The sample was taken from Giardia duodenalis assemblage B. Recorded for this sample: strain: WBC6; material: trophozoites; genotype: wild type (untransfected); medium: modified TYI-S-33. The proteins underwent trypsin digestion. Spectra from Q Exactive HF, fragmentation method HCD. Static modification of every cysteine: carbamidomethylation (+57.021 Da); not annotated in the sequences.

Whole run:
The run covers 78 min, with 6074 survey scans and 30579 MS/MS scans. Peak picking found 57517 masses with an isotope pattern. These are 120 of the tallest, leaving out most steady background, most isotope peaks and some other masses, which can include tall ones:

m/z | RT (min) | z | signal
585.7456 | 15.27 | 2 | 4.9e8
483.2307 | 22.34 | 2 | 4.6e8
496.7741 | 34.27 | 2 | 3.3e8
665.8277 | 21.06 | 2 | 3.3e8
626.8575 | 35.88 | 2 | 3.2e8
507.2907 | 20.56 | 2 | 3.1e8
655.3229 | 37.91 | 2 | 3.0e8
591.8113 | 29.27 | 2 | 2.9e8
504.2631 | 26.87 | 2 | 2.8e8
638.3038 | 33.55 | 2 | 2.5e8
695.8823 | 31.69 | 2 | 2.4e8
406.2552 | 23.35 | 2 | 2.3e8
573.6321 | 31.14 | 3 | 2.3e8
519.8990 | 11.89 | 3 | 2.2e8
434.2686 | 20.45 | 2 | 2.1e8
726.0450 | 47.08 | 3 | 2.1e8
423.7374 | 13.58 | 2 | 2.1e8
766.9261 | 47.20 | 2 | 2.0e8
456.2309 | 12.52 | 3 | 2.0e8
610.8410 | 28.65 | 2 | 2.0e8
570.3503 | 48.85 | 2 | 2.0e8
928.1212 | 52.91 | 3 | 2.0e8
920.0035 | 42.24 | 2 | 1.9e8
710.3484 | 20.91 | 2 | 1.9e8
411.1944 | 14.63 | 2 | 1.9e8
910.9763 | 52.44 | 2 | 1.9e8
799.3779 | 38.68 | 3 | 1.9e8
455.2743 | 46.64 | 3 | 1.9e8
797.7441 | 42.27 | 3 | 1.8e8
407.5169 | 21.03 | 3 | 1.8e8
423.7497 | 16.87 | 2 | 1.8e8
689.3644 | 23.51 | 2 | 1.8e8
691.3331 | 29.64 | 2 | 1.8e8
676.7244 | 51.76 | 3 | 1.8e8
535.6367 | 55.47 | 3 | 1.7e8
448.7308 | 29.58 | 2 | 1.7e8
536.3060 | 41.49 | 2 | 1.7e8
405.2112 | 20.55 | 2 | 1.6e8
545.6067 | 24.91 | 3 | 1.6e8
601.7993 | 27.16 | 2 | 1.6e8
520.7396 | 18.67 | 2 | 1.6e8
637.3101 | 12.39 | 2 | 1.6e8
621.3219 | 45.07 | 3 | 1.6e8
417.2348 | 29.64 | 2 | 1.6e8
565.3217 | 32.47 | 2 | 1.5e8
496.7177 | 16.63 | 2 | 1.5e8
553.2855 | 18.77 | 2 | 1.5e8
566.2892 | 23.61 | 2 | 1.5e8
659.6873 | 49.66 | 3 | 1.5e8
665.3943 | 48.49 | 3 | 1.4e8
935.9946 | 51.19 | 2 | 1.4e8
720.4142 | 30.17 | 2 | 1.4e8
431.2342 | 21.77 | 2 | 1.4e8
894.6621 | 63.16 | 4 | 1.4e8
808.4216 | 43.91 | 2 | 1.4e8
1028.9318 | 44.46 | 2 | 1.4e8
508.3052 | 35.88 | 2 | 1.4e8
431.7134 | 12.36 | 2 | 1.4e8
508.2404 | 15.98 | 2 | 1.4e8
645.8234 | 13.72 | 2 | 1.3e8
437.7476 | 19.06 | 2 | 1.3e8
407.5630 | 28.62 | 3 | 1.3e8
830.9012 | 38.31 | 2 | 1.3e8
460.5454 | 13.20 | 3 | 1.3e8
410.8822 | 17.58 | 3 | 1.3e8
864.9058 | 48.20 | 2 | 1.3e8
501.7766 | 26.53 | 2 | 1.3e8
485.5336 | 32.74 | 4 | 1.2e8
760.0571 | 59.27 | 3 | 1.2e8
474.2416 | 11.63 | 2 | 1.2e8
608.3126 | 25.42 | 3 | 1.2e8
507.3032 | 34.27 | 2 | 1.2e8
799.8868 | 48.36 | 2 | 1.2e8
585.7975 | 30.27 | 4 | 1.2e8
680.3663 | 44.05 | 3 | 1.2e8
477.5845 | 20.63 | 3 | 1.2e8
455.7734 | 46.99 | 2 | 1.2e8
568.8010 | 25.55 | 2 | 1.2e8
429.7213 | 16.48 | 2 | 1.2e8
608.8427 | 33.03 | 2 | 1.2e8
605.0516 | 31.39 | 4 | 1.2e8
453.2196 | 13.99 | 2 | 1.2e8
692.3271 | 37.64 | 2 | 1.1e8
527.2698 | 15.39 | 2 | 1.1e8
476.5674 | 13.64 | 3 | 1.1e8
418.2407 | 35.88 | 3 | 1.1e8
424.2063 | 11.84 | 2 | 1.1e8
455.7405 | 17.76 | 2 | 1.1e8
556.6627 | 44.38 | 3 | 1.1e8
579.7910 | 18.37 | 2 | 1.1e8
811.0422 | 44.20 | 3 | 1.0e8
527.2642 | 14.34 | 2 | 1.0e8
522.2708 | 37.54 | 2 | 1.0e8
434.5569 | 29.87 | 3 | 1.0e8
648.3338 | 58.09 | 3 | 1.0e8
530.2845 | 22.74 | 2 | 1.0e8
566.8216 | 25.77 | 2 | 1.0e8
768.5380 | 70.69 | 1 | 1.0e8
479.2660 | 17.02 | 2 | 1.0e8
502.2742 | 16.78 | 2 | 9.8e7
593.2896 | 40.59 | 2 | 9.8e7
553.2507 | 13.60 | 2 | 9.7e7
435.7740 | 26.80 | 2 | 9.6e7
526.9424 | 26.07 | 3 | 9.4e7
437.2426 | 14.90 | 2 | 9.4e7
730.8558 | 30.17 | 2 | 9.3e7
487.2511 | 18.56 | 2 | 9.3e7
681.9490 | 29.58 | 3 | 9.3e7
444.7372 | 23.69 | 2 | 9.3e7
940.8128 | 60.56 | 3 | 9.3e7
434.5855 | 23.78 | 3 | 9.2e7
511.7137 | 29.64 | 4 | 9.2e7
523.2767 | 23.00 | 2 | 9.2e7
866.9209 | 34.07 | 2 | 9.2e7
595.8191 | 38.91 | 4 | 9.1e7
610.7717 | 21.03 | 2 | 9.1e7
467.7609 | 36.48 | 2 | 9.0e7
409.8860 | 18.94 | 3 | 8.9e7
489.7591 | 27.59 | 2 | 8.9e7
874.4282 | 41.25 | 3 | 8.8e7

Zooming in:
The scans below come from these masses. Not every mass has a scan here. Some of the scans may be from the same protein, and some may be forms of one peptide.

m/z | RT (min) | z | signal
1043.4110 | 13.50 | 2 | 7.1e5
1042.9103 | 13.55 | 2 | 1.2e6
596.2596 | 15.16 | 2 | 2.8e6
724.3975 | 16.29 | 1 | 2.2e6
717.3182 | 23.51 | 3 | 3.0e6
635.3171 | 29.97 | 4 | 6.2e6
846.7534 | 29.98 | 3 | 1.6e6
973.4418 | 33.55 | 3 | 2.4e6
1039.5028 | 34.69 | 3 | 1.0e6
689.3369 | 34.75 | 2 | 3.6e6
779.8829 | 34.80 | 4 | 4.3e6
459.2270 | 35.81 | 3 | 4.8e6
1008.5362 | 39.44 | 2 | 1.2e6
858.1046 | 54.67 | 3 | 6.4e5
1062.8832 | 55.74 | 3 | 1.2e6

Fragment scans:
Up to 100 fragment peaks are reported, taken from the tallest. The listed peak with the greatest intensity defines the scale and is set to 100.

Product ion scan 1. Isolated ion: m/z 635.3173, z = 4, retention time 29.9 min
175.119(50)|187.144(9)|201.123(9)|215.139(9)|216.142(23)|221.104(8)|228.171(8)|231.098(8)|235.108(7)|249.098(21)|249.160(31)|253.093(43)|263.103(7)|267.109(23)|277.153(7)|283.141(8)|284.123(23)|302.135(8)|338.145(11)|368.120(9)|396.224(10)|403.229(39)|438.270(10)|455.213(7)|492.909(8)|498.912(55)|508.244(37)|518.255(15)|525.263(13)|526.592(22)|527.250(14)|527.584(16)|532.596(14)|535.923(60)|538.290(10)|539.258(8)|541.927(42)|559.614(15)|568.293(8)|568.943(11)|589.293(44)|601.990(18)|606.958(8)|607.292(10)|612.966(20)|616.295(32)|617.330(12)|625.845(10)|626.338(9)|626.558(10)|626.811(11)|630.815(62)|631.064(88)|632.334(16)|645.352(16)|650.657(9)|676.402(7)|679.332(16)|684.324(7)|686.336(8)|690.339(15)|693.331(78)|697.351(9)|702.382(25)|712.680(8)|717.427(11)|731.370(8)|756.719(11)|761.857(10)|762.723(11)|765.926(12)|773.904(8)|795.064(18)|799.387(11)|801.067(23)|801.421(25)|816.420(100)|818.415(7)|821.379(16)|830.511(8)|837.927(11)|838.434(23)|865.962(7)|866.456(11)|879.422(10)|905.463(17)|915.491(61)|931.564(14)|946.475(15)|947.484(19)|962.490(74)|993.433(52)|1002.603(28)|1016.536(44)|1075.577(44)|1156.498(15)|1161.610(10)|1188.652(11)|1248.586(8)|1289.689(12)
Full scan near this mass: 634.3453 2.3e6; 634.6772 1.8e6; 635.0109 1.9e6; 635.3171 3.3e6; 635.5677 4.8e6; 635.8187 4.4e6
Assignment: HDDSAQVRPAPGPGHTVNLADLDR (near certain, 99%)
Labelled peaks: 175.119 -> y1 +R; 403.229 -> y3 +LD; 518.255 -> y4 +D; 589.293 -> y5 +A; 702.382 -> y6 +L; 816.420 -> y7 +N; 915.491 -> y8 +V; 1016.536 -> y9 +T; 731.370 -> y14^2; 762.723 -> y22^3; 801.067 -> y23^3 +D; 253.093 -> b2 +HD; 368.120 -> b3 +D; 455.213 -> b8^2; 539.258 -> b10^2 +PA; 616.295 -> b12^2 +PG; 693.331 -> b14^2 +PG; 761.857 -> b15^2 +H; 508.244 -> b15^3; 541.927 -> b16^3 +T; 612.966 -> b18^3 +VN; 650.657 -> b19^3 +L; 712.680 -> b21^3 +AD; 799.387 -> y7-NH3; 568.293 -> y10-H2O^2; 607.292 -> b12-H2O^2; 684.324 -> b14-H2O^2; 630.815 -> p-H2O^4; 631.064 -> p-NH3^4; 201.123 -> internal TV

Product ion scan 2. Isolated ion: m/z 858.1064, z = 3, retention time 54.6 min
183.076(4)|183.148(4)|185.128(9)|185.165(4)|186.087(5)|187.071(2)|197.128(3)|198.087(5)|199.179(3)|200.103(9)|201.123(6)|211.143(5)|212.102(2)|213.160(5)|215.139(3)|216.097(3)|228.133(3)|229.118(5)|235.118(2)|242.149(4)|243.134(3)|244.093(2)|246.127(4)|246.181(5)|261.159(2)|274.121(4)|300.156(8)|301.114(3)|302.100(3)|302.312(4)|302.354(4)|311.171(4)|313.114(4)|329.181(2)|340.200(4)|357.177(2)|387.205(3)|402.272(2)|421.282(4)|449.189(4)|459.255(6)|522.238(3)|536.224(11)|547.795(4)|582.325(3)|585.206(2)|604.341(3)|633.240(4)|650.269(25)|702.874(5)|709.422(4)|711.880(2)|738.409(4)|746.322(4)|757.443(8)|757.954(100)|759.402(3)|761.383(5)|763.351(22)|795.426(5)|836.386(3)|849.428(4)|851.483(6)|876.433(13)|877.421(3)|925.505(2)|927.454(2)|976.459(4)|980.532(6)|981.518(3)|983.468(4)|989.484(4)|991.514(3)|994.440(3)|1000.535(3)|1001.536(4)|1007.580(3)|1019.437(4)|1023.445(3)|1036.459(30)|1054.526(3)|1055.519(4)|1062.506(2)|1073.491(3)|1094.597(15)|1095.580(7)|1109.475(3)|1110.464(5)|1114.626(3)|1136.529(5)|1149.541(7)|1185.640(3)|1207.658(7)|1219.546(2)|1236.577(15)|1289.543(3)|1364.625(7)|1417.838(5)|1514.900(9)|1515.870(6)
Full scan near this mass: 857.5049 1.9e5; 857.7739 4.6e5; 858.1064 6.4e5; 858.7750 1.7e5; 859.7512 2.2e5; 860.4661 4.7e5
Assignment: no reliable match

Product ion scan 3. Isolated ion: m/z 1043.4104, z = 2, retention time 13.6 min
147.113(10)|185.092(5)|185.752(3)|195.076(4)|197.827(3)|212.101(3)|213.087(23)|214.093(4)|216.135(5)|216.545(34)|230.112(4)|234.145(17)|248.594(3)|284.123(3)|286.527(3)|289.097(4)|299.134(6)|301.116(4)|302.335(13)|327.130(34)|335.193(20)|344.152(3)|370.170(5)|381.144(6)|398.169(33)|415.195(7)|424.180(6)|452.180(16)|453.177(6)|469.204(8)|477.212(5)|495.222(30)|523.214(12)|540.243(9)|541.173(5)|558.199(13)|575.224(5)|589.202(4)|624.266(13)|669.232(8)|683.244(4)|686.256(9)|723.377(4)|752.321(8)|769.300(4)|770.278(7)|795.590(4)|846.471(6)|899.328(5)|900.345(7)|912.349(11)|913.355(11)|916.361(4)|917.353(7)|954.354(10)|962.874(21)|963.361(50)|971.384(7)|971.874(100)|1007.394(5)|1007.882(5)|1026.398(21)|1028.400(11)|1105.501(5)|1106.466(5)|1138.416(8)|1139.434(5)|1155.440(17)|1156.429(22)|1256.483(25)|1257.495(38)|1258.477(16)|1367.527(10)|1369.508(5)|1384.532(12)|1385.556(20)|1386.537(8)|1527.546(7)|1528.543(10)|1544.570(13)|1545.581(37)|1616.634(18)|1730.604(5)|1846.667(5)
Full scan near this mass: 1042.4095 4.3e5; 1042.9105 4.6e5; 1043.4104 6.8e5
Assignment: AAPDNACQTENCQECTSK selected as M+2 (near certain, 98%)
Labelled peaks: 147.113 -> y1 +K; 234.145 -> y2 +S; 335.193 -> y3 +T; 495.222 -> y4 +C; 624.266 -> y5 +E; 752.321 -> y6 +Q; 912.349 -> y7 +C; 1026.398 -> y8 +N; 1155.440 -> y9 +E; 1256.483 -> y10 +T; 1384.532 -> y11 +Q; 1544.570 -> y12 +C; 971.384 -> y16^2; 469.204 -> b5; 540.243 -> b6 +A; 216.135 -> y2-H2O; 477.212 -> y4-H2O; 1138.416 -> y9-NH3; 1367.527 -> y11-NH3; 1527.546 -> y12-NH3; 452.180 -> b5-NH3; 523.214 -> b6-NH3; 683.244 -> b7-NH3; 284.123 -> internal APD; 301.116 -> internal DNA; 327.130 -> internal PDN; 398.169 -> internal APDN; 558.199 -> internal PDNAC; 686.256 -> internal PDNACQ; 913.355 -> y7 iso1; 1257.495 -> y10 iso1; 1528.543 -> y12-NH3 iso1; 1545.581 -> y12 iso1

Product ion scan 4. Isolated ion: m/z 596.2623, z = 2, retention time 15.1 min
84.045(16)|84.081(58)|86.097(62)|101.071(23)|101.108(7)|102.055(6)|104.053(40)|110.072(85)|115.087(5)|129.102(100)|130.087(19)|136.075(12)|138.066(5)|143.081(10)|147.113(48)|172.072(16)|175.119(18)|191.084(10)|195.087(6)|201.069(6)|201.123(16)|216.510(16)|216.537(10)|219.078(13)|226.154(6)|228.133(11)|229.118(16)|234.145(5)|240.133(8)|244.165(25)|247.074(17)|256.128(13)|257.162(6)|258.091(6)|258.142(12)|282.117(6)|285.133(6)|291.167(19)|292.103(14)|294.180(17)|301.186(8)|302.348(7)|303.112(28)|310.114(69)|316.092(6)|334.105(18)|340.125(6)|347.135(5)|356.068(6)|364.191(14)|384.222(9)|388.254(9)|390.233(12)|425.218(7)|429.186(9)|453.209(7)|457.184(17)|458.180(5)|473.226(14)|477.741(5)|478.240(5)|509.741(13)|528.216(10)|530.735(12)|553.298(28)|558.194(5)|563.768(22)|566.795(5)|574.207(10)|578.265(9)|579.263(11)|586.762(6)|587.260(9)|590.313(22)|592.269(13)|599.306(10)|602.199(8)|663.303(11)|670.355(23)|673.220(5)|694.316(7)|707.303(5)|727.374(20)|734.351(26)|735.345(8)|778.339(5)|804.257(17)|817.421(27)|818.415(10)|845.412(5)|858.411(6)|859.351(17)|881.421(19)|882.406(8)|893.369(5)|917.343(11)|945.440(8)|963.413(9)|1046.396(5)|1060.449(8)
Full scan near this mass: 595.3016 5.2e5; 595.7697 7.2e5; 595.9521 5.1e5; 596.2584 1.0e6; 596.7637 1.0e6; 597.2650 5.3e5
Assignment: MDSMHSDLQK (near certain, 99%)
Labelled peaks: 147.113 -> y1 +K; 388.254 -> y3 +LQ; 590.313 -> y5 +SD; 727.374 -> y6 +H; 364.191 -> y6^2; 858.411 -> y7 +M; 945.440 -> y8 +S; 473.226 -> y8^2; 530.735 -> y9^2 +D; 247.074 -> b2 +MD; 334.105 -> b3 +S; 602.199 -> b5 +MH; 804.257 -> b7 +SD; 917.343 -> b8 +L; 129.102 -> y1-H2O; 130.087 -> y1-NH3; 257.162 -> y2-H2O; 258.142 -> y2-NH3; 316.092 -> b3-H2O; 219.078 -> a2; 574.207 -> a5; 587.260 -> p-H2O^2; 340.125 -> internal HSD; 453.209 -> internal HSDL; 84.045 -> imm. Q-NH3; 84.081 -> imm. K-NH3; 86.097 -> imm. L/I; 101.071 -> imm. Q; 101.108 -> imm. K; 104.053 -> imm. M; 110.072 -> imm. H
Probably mixed in: DGHFAAGSM[Oxidation]GPK (2+), giving 244.165 -> y2; 301.186 -> y3; 310.114 -> b3; 457.184 -> b4; 528.216 -> b5; 734.351 -> y8; 881.421 -> y9

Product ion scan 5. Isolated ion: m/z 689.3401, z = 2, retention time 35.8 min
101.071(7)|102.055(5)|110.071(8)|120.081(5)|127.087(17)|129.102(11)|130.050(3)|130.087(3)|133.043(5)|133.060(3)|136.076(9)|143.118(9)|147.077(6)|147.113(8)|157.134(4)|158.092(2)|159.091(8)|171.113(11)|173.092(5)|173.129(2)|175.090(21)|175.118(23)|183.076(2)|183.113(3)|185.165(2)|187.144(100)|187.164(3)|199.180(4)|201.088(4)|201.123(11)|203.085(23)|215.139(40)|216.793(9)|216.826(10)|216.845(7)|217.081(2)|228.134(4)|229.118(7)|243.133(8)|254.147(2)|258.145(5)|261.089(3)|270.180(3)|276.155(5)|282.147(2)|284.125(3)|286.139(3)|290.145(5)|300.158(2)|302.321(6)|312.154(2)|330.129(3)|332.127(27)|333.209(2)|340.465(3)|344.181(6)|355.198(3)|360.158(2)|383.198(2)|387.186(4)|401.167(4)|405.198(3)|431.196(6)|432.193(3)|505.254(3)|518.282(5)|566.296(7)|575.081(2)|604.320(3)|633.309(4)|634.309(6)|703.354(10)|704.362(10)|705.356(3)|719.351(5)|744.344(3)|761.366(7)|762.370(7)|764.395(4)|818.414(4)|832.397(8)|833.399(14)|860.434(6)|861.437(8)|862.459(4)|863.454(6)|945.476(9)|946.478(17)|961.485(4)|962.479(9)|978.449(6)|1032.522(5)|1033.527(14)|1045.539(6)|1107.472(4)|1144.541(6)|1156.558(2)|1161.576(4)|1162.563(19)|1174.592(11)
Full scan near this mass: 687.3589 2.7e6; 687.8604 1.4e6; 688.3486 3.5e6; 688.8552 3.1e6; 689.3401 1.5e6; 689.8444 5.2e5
Assignment: AMEVIEHYIDR selected as M+2 (near certain, 99%)
Labelled peaks: 175.118 -> y1 +R; 290.145 -> y2 +D; 566.296 -> y4 +YI; 703.354 -> y5 +H; 832.397 -> y6 +E; 945.476 -> y7 +I; 203.085 -> b2 +AM; 332.127 -> b3 +E; 431.196 -> b4 +V; 158.092 -> y1-NH3; 1156.558 -> y9-NH3; 175.090 -> a2; 360.158 -> internal MEV; 102.055 -> imm. E; 110.071 -> imm. H; 136.076 -> imm. Y; 704.362 -> y5 iso1; 833.399 -> y6 iso1; 946.478 -> y7 iso1

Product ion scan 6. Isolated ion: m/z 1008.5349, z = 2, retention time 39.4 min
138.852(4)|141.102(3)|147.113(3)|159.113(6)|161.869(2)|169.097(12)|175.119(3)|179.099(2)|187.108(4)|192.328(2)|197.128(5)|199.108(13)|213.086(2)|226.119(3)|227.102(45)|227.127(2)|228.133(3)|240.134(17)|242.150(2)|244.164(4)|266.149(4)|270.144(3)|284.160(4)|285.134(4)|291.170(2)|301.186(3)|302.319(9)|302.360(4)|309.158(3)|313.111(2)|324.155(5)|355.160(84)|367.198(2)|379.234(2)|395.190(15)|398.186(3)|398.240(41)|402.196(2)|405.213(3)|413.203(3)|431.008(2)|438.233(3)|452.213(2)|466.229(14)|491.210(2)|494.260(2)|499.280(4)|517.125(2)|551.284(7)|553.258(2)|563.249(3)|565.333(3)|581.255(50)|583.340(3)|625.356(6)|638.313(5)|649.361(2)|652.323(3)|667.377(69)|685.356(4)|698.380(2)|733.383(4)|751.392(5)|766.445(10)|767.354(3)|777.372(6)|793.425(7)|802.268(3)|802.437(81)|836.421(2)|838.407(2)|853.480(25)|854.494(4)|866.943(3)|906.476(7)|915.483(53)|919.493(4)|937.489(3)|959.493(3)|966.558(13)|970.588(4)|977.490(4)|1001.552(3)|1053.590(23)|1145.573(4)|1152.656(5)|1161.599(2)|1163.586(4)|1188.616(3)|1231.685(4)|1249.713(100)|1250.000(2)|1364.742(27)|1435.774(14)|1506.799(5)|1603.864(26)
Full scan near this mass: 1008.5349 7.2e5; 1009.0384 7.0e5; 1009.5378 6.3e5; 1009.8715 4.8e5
Assignment: SVPEPAADPVSLSVPATPGPK (near certain, 99%)
Labelled peaks: 147.113 -> y1 +K; 244.164 -> y2 +P; 301.186 -> y3 +G; 398.240 -> y4 +P; 499.280 -> y5 +T; 667.377 -> y7 +PA; 766.445 -> y8 +V; 853.480 -> y9 +S; 966.558 -> y10 +L; 1053.590 -> y11 +S; 1152.656 -> y12 +V; 1249.713 -> y13 +P; 625.356 -> y13^2; 1364.742 -> y14 +D; 1435.774 -> y15 +A; 1506.799 -> y16 +A; 1603.864 -> y17 +P; 802.437 -> y17^2; 866.943 -> y18^2 +E; 915.483 -> y19^2 +P; 187.108 -> b2 +SV; 284.160 -> b3 +P; 413.203 -> b4 +E; 652.323 -> b7 +PAA; 767.354 -> b8 +D; 1163.586 -> b12; 649.361 -> y7-H2O; 1231.685 -> y13-H2O; 793.425 -> y17-H2O^2; 906.476 -> y19-H2O^2; 169.097 -> b2-H2O; 266.149 -> b3-H2O; 395.190 -> b4-H2O; 1145.573 -> b12-H2O; 159.113 -> a2; 197.128 -> internal VP; 199.108 -> internal TP; 213.086 -> internal DP; 227.102 -> internal PE; 240.134 -> internal PAA; 270.144 -> internal PAT; 324.155 -> internal PEP; 355.160 -> internal PAAD; 367.198 -> internal PATP; 452.213 -> internal PAADP; 466.229 -> internal PEPAA; 551.284 -> internal PAADPV; 581.255 -> internal PEPAAD; 583.340 -> internal PVSLSV

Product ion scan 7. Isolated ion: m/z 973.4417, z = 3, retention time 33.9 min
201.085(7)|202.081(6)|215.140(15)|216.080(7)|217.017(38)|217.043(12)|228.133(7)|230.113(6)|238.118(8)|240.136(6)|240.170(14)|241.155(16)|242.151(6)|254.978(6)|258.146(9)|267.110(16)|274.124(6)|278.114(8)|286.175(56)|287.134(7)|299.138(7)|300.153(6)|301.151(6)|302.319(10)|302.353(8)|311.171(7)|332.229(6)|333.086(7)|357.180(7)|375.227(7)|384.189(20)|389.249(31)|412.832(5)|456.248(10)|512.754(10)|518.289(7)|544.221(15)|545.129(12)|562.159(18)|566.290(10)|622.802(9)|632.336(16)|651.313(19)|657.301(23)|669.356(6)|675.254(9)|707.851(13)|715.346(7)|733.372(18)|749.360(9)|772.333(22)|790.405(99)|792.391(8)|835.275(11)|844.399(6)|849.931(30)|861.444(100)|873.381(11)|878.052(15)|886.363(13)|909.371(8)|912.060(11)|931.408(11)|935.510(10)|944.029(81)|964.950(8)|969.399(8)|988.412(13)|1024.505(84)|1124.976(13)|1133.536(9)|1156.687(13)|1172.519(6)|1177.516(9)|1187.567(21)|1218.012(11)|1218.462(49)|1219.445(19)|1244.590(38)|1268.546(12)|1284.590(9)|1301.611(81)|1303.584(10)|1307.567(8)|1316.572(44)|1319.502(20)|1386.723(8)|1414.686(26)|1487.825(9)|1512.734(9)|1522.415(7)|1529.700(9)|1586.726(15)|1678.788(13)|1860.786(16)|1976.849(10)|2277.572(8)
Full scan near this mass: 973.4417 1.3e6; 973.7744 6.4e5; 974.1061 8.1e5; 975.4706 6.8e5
Assignment: ALTPTGQCIDNCGDLGGYYAGTNEGGKK selected as M+1 (very likely, 95%)
Labelled peaks: 332.229 -> y3 +GKK; 389.249 -> y4 +G; 518.289 -> y5 +E; 632.336 -> y6 +N; 733.372 -> y7 +T; 790.405 -> y8 +G; 861.444 -> y9 +A; 1024.505 -> y10 +Y; 512.754 -> y10^2; 1187.567 -> y11 +Y; 1244.590 -> y12 +G; 622.802 -> y12^2; 1301.611 -> y13 +G; 651.313 -> y13^2; 1414.686 -> y14 +L; 707.851 -> y14^2; 1529.700 -> y15 +D; 1586.726 -> y16 +G; 1860.786 -> y18 +NC; 988.412 -> y19^2 +D; 1124.976 -> y21^2 +CI; 1316.572 -> y25^2; 878.052 -> y25^3; 286.175 -> b3 +ALT; 669.356 -> b7; 1284.590 -> y13-NH3; 1307.567 -> y25-H2O^2; 215.140 -> internal LT; 228.133 -> internal LGG; 230.113 -> internal AGT; 274.124 -> internal CI; 278.114 -> internal GGY; 287.134 -> internal TGQ; 300.153 -> internal TPT; 333.086 -> internal CGD; 384.189 -> internal PTGQ; 544.221 -> internal PTGQC; 657.301 -> internal PTGQCI

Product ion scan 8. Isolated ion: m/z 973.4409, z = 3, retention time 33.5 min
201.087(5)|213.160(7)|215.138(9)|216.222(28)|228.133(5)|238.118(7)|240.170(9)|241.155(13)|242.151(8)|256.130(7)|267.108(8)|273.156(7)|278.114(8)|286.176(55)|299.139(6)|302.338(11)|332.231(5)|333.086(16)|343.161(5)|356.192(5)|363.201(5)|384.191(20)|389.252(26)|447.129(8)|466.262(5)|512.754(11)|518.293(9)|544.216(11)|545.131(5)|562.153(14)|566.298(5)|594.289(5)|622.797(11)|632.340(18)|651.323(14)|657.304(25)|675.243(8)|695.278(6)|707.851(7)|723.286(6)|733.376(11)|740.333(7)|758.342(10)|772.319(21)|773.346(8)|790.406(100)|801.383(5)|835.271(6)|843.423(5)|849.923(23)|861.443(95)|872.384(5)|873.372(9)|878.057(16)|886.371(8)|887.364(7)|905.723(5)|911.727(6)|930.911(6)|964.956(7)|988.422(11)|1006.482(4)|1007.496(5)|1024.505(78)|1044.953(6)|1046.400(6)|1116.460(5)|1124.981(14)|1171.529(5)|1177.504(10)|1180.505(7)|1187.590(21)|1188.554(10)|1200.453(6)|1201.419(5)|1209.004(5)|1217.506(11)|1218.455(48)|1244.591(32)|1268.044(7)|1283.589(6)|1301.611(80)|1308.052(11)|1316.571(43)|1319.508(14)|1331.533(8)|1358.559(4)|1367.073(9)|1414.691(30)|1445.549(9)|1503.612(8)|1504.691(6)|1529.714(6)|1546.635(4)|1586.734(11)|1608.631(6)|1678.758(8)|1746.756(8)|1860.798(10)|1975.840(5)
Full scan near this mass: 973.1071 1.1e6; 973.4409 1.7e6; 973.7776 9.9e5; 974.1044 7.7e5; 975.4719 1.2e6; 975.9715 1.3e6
Assignment: ALTPTGQCIDNCGDLGGYYAGTNEGGKK selected as M+1 (near certain, 99%)
Labelled peaks: 332.231 -> y3 +GKK; 389.252 -> y4 +G; 518.293 -> y5 +E; 632.340 -> y6 +N; 733.376 -> y7 +T; 790.406 -> y8 +G; 861.443 -> y9 +A; 1024.505 -> y10 +Y; 512.754 -> y10^2; 1187.590 -> y11 +Y; 594.289 -> y11^2; 1244.591 -> y12 +G; 622.797 -> y12^2; 1301.611 -> y13 +G; 1414.691 -> y14 +L; 707.851 -> y14^2; 1529.714 -> y15 +D; 1586.734 -> y16 +G; 1746.756 -> y17 +C; 1860.798 -> y18 +N; 930.911 -> y18^2; 1975.840 -> y19 +D; 988.422 -> y19^2; 1044.953 -> y20^2 +I; 1124.981 -> y21^2 +C; 1217.506 -> y23^2 +GQ; 1268.044 -> y24^2 +T; 1316.571 -> y25^2 +P; 1367.073 -> y26^2 +T; 911.727 -> y26^3; 286.176 -> b3 +ALT; 1171.529 -> b11; 1503.612 -> b14 +CGD; 843.423 -> y9-H2O; 1006.482 -> y10-H2O; 1007.496 -> y10-NH3; 1283.589 -> y13-H2O; 1116.460 -> y21-NH3^2; 1180.505 -> y22-NH3^2; 1209.004 -> y23-NH3^2; 1308.052 -> y25-NH3^2; 1358.559 -> y26-NH3^2; 466.262 -> b5-H2O; 215.138 -> internal LT; 228.133 -> internal LGG; 238.118 -> internal PTG-H2O; 256.130 -> internal PTG; 278.114 -> internal GGY; 333.086 -> internal CGD; 343.161 -> internal IDN; 447.129 -> internal DNCG; 544.216 -> internal PTGQC; 657.304 -> internal PTGQCI

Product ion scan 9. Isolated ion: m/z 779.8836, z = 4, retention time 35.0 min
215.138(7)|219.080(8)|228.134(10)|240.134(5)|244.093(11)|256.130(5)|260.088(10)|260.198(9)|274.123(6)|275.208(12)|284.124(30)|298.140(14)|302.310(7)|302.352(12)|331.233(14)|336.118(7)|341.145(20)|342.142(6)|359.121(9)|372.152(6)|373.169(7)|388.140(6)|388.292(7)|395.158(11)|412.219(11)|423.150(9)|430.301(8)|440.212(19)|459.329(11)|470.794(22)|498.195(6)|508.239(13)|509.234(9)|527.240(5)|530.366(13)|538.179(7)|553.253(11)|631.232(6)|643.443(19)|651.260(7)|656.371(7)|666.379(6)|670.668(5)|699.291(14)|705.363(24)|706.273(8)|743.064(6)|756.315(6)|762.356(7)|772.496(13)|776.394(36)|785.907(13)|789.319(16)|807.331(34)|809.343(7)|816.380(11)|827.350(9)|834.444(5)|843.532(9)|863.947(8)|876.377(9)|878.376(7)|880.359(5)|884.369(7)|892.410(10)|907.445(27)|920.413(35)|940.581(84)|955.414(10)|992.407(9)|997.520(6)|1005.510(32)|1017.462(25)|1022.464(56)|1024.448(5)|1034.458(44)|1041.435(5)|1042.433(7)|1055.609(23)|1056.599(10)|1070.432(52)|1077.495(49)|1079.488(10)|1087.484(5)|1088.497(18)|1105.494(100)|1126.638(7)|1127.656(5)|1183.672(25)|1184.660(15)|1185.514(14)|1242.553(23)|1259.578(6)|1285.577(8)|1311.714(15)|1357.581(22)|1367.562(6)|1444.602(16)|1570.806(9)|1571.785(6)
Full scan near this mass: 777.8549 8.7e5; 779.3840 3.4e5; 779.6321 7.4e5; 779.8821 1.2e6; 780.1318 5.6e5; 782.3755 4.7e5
Assignment: SMSRDETINAPGEGVSGDGAGADPAELAALKK selected as M+2 (near certain, 99%)
Labelled peaks: 275.208 -> y2 +KK; 388.292 -> y3 +L; 459.329 -> y4 +A; 530.366 -> y5 +A; 643.443 -> y6 +L; 772.496 -> y7 +E; 843.532 -> y8 +A; 940.581 -> y9 +P; 470.794 -> y9^2; 1055.609 -> y10 +D; 1126.638 -> y11 +A; 1183.672 -> y12 +G; 1311.714 -> y14 +GA; 656.371 -> y14^2; 1570.806 -> y17 +SGD; 785.907 -> y17^2; 863.947 -> y19^2 +GV; 1005.510 -> y22^2 +PGE; 670.668 -> y22^3; 219.080 -> b2 +SM; 706.273 -> b6; 807.331 -> b7 +T; 920.413 -> b8 +I; 1034.458 -> b9 +N; 1105.494 -> b10 +A; 553.253 -> b10^2; 1259.578 -> b12 +PG; 816.380 -> b16^2; 705.363 -> y15-NH3^2; 789.319 -> b7-H2O; 395.158 -> b7-H2O^2; 1087.484 -> b10-H2O; 1185.514 -> b11-NH3; 1242.553 -> b12-NH3; 1077.495 -> a10; 215.138 -> internal TI; 228.134 -> internal IN; 244.093 -> internal GEG; 260.088 -> internal SGD; 284.124 -> internal PGE; 298.140 -> internal PAE; 341.145 -> internal PGEG; 373.169 -> internal EGVS; 440.212 -> internal PGEGV; 1088.497 -> b10-H2O iso1

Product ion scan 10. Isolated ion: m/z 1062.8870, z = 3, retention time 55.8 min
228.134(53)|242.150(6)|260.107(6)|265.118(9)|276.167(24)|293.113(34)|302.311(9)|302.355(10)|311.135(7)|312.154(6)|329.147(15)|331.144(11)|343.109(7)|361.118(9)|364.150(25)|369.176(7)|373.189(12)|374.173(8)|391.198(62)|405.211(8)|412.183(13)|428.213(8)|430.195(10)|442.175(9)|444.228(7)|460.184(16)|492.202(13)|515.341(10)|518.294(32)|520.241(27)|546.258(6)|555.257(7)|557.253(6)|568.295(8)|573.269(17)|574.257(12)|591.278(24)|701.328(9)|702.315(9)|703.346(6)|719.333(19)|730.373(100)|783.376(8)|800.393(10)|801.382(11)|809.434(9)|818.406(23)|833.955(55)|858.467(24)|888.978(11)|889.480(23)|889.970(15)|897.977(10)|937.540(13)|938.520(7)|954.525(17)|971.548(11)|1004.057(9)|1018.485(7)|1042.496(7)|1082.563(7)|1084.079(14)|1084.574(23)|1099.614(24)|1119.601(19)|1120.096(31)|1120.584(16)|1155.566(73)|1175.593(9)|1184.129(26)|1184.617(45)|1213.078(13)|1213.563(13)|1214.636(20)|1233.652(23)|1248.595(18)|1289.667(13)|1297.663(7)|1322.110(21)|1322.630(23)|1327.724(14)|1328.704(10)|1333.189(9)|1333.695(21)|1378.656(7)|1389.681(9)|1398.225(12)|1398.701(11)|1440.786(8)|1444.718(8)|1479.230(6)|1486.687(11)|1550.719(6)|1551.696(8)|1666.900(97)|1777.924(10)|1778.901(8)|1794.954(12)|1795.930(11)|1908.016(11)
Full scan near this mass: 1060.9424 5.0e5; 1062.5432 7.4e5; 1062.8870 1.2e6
Assignment: NLYEAQVEACVLQPELLDQLKPDLETR selected as M+2 (very likely, 90%)
Labelled peaks: 276.167 -> y2 +TR; 405.211 -> y3 +E; 518.294 -> y4 +L; 730.373 -> y6 +PD; 858.467 -> y7 +K; 971.548 -> y8 +L; 1099.614 -> y9 +Q; 1214.636 -> y10 +D; 1327.724 -> y11 +L; 1440.786 -> y12 +L; 1666.900 -> y14 +PE; 833.955 -> y14^2; 1794.954 -> y15 +Q; 897.977 -> y15^2; 954.525 -> y16^2 +L; 1004.057 -> y17^2 +V; 1084.079 -> y18^2 +C; 1119.601 -> y19^2 +A; 1184.129 -> y20^2 +E; 1233.652 -> y21^2 +V; 1297.663 -> y22^2 +Q; 1333.189 -> y23^2 +A; 1479.230 -> y25^2 +YE; 228.134 -> b2 +NL; 391.198 -> b3 +Y; 520.241 -> b4 +E; 591.278 -> b5 +A; 719.333 -> b6 +Q; 818.406 -> b7 +V; 1018.485 -> b9 +EA; 1777.924 -> y15-NH3; 888.978 -> y15-H2O^2; 889.480 -> y15-NH3^2; 1175.593 -> y20-NH3^2; 373.189 -> b3-H2O; 374.173 -> b3-NH3; 573.269 -> b5-H2O; 574.257 -> b5-NH3; 701.328 -> b6-H2O; 702.315 -> b6-NH3; 800.393 -> b7-H2O; 801.382 -> b7-NH3; 242.150 -> internal LQ; 260.107 -> internal CV; 265.118 -> internal YE-CO; 293.113 -> internal YE; 311.135 -> internal EAQ-H2O; 329.147 -> internal EAQ; 331.144 -> internal ACV; 343.109 -> internal EAC-H2O; 361.118 -> internal EAC; 364.150 -> internal YEA; 428.213 -> internal EAQV; 444.228 -> internal ACVL; 460.184 -> internal VEAC; 568.295 -> internal PELLD; 1084.574 -> y18^2 iso1; 1120.096 -> y19^2 iso1; 1333.695 -> y23^2 iso1

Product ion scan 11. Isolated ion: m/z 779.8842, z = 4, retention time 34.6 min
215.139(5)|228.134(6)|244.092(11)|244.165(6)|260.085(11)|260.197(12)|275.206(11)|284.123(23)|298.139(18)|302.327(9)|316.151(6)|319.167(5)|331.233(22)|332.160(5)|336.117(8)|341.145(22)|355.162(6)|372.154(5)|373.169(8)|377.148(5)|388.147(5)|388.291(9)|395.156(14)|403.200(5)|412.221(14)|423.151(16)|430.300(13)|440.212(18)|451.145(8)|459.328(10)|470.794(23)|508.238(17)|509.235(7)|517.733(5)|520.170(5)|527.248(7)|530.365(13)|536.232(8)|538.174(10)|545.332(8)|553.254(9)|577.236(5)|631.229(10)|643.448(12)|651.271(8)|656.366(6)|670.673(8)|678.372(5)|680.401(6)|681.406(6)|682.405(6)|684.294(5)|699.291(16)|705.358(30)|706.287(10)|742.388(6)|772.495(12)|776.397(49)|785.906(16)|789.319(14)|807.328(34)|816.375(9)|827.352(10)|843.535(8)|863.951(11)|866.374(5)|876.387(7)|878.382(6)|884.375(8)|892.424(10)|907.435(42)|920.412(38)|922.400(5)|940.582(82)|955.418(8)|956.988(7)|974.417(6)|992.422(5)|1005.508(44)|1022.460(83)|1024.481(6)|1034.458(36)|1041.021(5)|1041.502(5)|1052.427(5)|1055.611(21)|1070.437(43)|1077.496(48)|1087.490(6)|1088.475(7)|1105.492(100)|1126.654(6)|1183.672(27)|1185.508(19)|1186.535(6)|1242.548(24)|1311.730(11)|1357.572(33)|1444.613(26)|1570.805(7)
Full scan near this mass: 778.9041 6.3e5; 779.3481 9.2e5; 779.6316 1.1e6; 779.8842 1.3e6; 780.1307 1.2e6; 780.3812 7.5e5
Assignment: SMSRDETINAPGEGVSGDGAGADPAELAALKK selected as M+2 (near certain, 99%)
Labelled peaks: 275.206 -> y2 +KK; 388.291 -> y3 +L; 459.328 -> y4 +A; 530.365 -> y5 +A; 643.448 -> y6 +L; 772.495 -> y7 +E; 843.535 -> y8 +A; 940.582 -> y9 +P; 470.794 -> y9^2; 1055.611 -> y10 +D; 1126.654 -> y11 +A; 1183.672 -> y12 +G; 1311.730 -> y14 +GA; 656.366 -> y14^2; 742.388 -> y16^2 +GD; 1570.805 -> y17 +S; 785.906 -> y17^2; 863.951 -> y19^2 +GV; 956.988 -> y21^2 +GE; 1005.508 -> y22^2 +P; 670.673 -> y22^3; 1041.021 -> y23^2 +A; 577.236 -> b5; 706.287 -> b6 +E; 807.328 -> b7 +T; 920.412 -> b8 +I; 1034.458 -> b9 +N; 517.733 -> b9^2; 1105.492 -> b10 +A; 553.254 -> b10^2; 816.375 -> b16^2; 705.358 -> y15-NH3^2; 789.319 -> b7-H2O; 395.156 -> b7-H2O^2; 1087.490 -> b10-H2O; 1088.475 -> b10-NH3; 1185.508 -> b11-NH3; 1242.548 -> b12-NH3; 922.400 -> b19-NH3^2; 892.424 -> a8; 1077.496 -> a10; 215.139 -> internal TI; 228.134 -> internal IN; 244.092 -> internal GEG; 260.085 -> internal SGD; 284.123 -> internal PGE; 298.139 -> internal PAE; 341.145 -> internal PGEG; 355.162 -> internal APGE; 373.169 -> internal EGVS; 440.212 -> internal PGEGV; 527.248 -> internal PGEGVS

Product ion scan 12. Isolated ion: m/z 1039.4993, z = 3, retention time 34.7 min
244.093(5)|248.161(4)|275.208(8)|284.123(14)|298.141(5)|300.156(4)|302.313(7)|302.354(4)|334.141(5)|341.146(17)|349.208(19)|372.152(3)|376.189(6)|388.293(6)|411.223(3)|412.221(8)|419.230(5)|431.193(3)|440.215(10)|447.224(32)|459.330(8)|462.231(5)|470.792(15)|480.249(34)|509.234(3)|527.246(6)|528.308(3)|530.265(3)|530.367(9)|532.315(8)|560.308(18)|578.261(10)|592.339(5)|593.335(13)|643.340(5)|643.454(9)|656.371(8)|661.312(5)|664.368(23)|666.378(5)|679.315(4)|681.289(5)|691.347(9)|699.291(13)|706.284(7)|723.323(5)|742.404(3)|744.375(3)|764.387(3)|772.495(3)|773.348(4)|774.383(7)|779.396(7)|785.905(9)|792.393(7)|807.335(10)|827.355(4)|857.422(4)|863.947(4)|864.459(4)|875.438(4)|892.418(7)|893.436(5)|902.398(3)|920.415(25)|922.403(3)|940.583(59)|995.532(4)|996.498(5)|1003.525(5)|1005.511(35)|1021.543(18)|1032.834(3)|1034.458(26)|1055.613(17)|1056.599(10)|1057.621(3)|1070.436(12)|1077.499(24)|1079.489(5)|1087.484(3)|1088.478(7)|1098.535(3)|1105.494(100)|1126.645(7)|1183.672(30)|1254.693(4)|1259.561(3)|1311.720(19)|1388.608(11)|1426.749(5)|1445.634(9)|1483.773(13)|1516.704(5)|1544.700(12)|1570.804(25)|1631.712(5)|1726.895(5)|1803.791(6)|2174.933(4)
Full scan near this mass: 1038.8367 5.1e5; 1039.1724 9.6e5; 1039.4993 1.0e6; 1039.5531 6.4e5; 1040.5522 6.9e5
Assignment: SMSRDETINAPGEGVSGDGAGADPAELAALKK selected as M+2 (very likely, 90%)
Labelled peaks: 275.208 -> y2 +KK; 388.293 -> y3 +L; 459.330 -> y4 +A; 530.367 -> y5 +A; 643.454 -> y6 +L; 772.495 -> y7 +E; 940.583 -> y9 +PA; 470.792 -> y9^2; 1055.613 -> y10 +D; 528.308 -> y10^2; 1126.645 -> y11 +A; 1183.672 -> y12 +G; 592.339 -> y12^2; 1254.693 -> y13 +A; 1311.720 -> y14 +G; 656.371 -> y14^2; 1426.749 -> y15 +D; 1483.773 -> y16 +G; 742.404 -> y16^2; 1570.804 -> y17 +S; 785.905 -> y17^2; 1726.895 -> y19 +GV; 863.947 -> y19^2; 1005.511 -> y22^2 +PGE; 706.284 -> b6; 807.335 -> b7 +T; 920.415 -> b8 +I; 1034.458 -> b9 +N; 1105.494 -> b10 +A; 1259.561 -> b12 +PG; 1388.608 -> b13 +E; 1445.634 -> b14 +G; 723.323 -> b14^2; 1544.700 -> b15 +V; 1631.712 -> b16 +S; 1803.791 -> b18 +GD; 902.398 -> b18^2; 2174.933 -> b23; 996.498 -> y22-H2O^2; 1087.484 -> b10-H2O; 1088.478 -> b10-NH3; 922.403 -> b19-NH3^2; 892.418 -> a8; 1077.499 -> a10; 1516.704 -> a15; 1032.834 -> p-H2O^3; 244.093 -> internal GEG; 284.123 -> internal PGE; 298.141 -> internal PAE; 341.146 -> internal PGEG; 411.223 -> internal PAEL; 440.215 -> internal PGEGV; 527.246 -> internal PGEGVS

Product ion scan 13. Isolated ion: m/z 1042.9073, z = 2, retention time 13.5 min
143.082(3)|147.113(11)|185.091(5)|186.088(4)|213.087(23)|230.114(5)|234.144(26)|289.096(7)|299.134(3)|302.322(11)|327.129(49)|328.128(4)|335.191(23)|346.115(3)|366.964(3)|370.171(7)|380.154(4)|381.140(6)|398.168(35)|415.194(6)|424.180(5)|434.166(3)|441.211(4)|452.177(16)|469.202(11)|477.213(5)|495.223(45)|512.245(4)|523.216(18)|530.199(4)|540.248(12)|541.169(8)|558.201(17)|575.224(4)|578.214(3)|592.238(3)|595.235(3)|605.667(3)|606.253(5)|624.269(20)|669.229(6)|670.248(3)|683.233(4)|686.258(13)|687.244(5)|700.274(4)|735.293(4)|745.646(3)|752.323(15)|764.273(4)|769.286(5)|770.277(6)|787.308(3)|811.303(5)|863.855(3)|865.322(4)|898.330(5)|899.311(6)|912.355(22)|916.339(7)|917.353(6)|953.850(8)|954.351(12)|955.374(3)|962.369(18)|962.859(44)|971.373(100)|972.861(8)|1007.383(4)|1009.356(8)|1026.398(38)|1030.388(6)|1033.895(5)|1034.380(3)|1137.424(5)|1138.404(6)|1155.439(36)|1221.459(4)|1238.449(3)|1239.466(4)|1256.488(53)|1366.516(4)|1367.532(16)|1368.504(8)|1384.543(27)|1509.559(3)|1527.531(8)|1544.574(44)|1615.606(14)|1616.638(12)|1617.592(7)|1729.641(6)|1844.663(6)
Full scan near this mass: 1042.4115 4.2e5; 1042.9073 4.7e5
Assignment: AAPDNACQTENCQECTSK selected as M+1 (near certain, 99%)
Labelled peaks: 147.113 -> y1 +K; 234.144 -> y2 +S; 335.191 -> y3 +T; 495.223 -> y4 +C; 624.269 -> y5 +E; 752.323 -> y6 +Q; 912.355 -> y7 +C; 1026.398 -> y8 +N; 1155.439 -> y9 +E; 1256.488 -> y10 +T; 1384.543 -> y11 +Q; 1544.574 -> y12 +C; 1615.606 -> y13 +A; 1729.641 -> y14 +N; 865.322 -> y14^2; 1844.663 -> y15 +D; 971.373 -> y16^2 +P; 143.082 -> b2 +AA; 469.202 -> b5 +PDN; 540.248 -> b6 +A; 700.274 -> b7 +C; 477.213 -> y4-H2O; 606.253 -> y5-H2O; 735.293 -> y6-NH3; 1137.424 -> y9-H2O; 1138.404 -> y9-NH3; 1239.466 -> y10-NH3; 1367.532 -> y11-NH3; 1527.531 -> y12-NH3; 764.273 -> y12-NH3^2; 962.369 -> y16-H2O^2; 962.859 -> y16-NH3^2; 452.177 -> b5-NH3; 523.216 -> b6-NH3; 811.303 -> b8-NH3; 441.211 -> a5; 512.245 -> a6; 1033.895 -> p-NH3^2; 185.091 -> internal PD-CO; 186.088 -> internal NA; 213.087 -> internal PD; 230.114 -> internal QT; 289.096 -> internal CQ; 327.129 -> internal PDN; 346.115 -> internal NAC; 398.168 -> internal APDN; 558.201 -> internal PDNAC; 686.258 -> internal PDNACQ

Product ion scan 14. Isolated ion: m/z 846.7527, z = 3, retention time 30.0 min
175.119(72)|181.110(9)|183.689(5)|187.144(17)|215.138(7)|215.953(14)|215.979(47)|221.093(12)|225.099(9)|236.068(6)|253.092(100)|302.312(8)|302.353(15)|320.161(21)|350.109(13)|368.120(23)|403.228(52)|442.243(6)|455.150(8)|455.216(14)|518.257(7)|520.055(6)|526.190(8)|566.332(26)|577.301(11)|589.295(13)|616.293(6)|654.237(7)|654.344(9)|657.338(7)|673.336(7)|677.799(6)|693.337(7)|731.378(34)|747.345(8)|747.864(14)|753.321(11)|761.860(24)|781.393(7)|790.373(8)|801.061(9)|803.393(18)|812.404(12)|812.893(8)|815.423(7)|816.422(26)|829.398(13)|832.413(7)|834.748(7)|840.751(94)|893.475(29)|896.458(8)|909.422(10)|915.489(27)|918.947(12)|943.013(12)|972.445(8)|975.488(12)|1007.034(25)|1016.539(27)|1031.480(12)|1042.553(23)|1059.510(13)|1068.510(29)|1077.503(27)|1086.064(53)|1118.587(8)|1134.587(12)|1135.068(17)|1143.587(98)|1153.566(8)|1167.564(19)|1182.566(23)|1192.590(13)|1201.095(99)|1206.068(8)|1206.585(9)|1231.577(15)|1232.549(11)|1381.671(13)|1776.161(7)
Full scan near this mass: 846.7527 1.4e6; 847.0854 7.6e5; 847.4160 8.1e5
The same neutral mass as scan 1, in a different charge state and at about the same time. Recurring here: scan 1's y3, y4, y5, y7, y8, y9, y14^2 and y23^3.
Assignment: HDDSAQVRPAPGPGHTVNLADLDR (near certain, 99%)
Labelled peaks: 175.119 -> y1 +R; 403.228 -> y3 +LD; 518.257 -> y4 +D; 589.295 -> y5 +A; 816.422 -> y7 +NL; 915.489 -> y8 +V; 1016.539 -> y9 +T; 577.301 -> y10^2 +H; 654.344 -> y12^2 +PG; 731.378 -> y14^2 +PG; 815.423 -> y16^2 +PA; 893.475 -> y17^2 +R; 943.013 -> y18^2 +V; 1007.034 -> y19^2 +Q; 1042.553 -> y20^2 +A; 1086.064 -> y21^2 +S; 1143.587 -> y22^2 +D; 1201.095 -> y23^2 +D; 801.061 -> y23^3; 253.092 -> b2 +HD; 368.120 -> b3 +D; 455.150 -> b4 +S; 526.190 -> b5 +A; 654.237 -> b6 +Q; 753.321 -> b7 +V; 909.422 -> b8 +R; 455.216 -> b8^2; 1077.503 -> b10 +PA; 1231.577 -> b12 +PG; 616.293 -> b12^2; 693.337 -> b14^2 +PG; 761.860 -> b15^2 +H; 918.947 -> b18^2 +TVN; 975.488 -> b19^2 +L; 1068.510 -> b21^2 +AD; 1182.566 -> b23^2 +LD; 1192.590 -> y11-H2O; 1134.587 -> y22-H2O^2; 1135.068 -> y22-NH3^2; 350.109 -> b3-H2O; 1059.510 -> b10-H2O; 803.393 -> b16-H2O^2; 225.099 -> a2; 840.751 -> p-H2O^3

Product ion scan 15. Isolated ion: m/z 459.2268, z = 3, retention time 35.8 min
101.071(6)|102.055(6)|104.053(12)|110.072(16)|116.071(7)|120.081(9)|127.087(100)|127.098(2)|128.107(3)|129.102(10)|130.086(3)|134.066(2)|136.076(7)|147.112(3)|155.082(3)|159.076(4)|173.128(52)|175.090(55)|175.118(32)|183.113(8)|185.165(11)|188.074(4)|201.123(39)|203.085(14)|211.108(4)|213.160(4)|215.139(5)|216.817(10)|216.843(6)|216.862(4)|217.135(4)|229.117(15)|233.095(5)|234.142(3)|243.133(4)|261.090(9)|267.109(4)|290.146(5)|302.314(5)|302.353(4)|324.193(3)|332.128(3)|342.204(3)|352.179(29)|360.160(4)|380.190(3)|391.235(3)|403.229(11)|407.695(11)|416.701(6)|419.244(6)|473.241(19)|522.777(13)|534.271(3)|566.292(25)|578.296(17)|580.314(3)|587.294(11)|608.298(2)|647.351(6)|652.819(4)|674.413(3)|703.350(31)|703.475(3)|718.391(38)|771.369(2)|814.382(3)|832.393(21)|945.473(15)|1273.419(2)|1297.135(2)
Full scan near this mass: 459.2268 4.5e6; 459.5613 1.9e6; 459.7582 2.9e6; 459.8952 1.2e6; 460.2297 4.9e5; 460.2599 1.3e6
Assignment: AMEVIEHYIDR (near certain, 99%)
Labelled peaks: 175.118 -> y1 +R; 290.146 -> y2 +D; 403.229 -> y3 +I; 566.292 -> y4 +Y; 703.350 -> y5 +H; 352.179 -> y5^2; 832.393 -> y6 +E; 416.701 -> y6^2; 945.473 -> y7 +I; 473.241 -> y7^2; 522.777 -> y8^2 +V; 587.294 -> y9^2 +E; 652.819 -> y10^2 +M; 203.085 -> b2 +AM; 332.128 -> b3 +E; 814.382 -> y6-H2O; 407.695 -> y6-H2O^2; 578.296 -> y9-H2O^2; 175.090 -> a2; 185.165 -> internal VI-CO; 211.108 -> internal EV-H2O; 213.160 -> internal VI; 215.139 -> internal IE-CO; 229.117 -> internal EV; 233.095 -> internal ME-CO; 243.133 -> internal IE; 261.090 -> internal ME; 267.109 -> internal EH; 324.193 -> internal EVI-H2O; 342.204 -> internal EVI; 360.160 -> internal MEV; 380.190 -> internal IEH; 102.055 -> imm. E; 104.053 -> imm. M; 110.072 -> imm. H; 136.076 -> imm. Y
Probably mixed in: TVALDMLR (2+), giving 201.123 -> b2; 419.244 -> y3; 534.271 -> y4; 647.351 -> y5; 718.391 -> y6

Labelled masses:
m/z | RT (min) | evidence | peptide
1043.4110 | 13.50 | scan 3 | AAPDNACQTENCQECTSK selected as M+2
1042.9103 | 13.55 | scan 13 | AAPDNACQTENCQECTSK selected as M+1
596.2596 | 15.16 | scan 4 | MDSMHSDLQK
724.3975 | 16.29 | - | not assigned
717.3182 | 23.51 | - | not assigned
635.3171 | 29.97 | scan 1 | HDDSAQVRPAPGPGHTVNLADLDR
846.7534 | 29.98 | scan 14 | HDDSAQVRPAPGPGHTVNLADLDR
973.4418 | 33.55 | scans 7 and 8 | ALTPTGQCIDNCGDLGGYYAGTNEGGKK selected as M+1
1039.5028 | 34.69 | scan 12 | SMSRDETINAPGEGVSGDGAGADPAELAALKK selected as M+2
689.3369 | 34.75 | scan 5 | AMEVIEHYIDR selected as M+2
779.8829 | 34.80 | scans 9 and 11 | SMSRDETINAPGEGVSGDGAGADPAELAALKK selected as M+2
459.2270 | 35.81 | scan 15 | AMEVIEHYIDR
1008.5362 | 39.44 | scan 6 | SVPEPAADPVSLSVPATPGPK
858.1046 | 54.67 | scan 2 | not assigned
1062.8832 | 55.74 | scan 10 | NLYEAQVEACVLQPELLDQLKPDLETR selected as M+2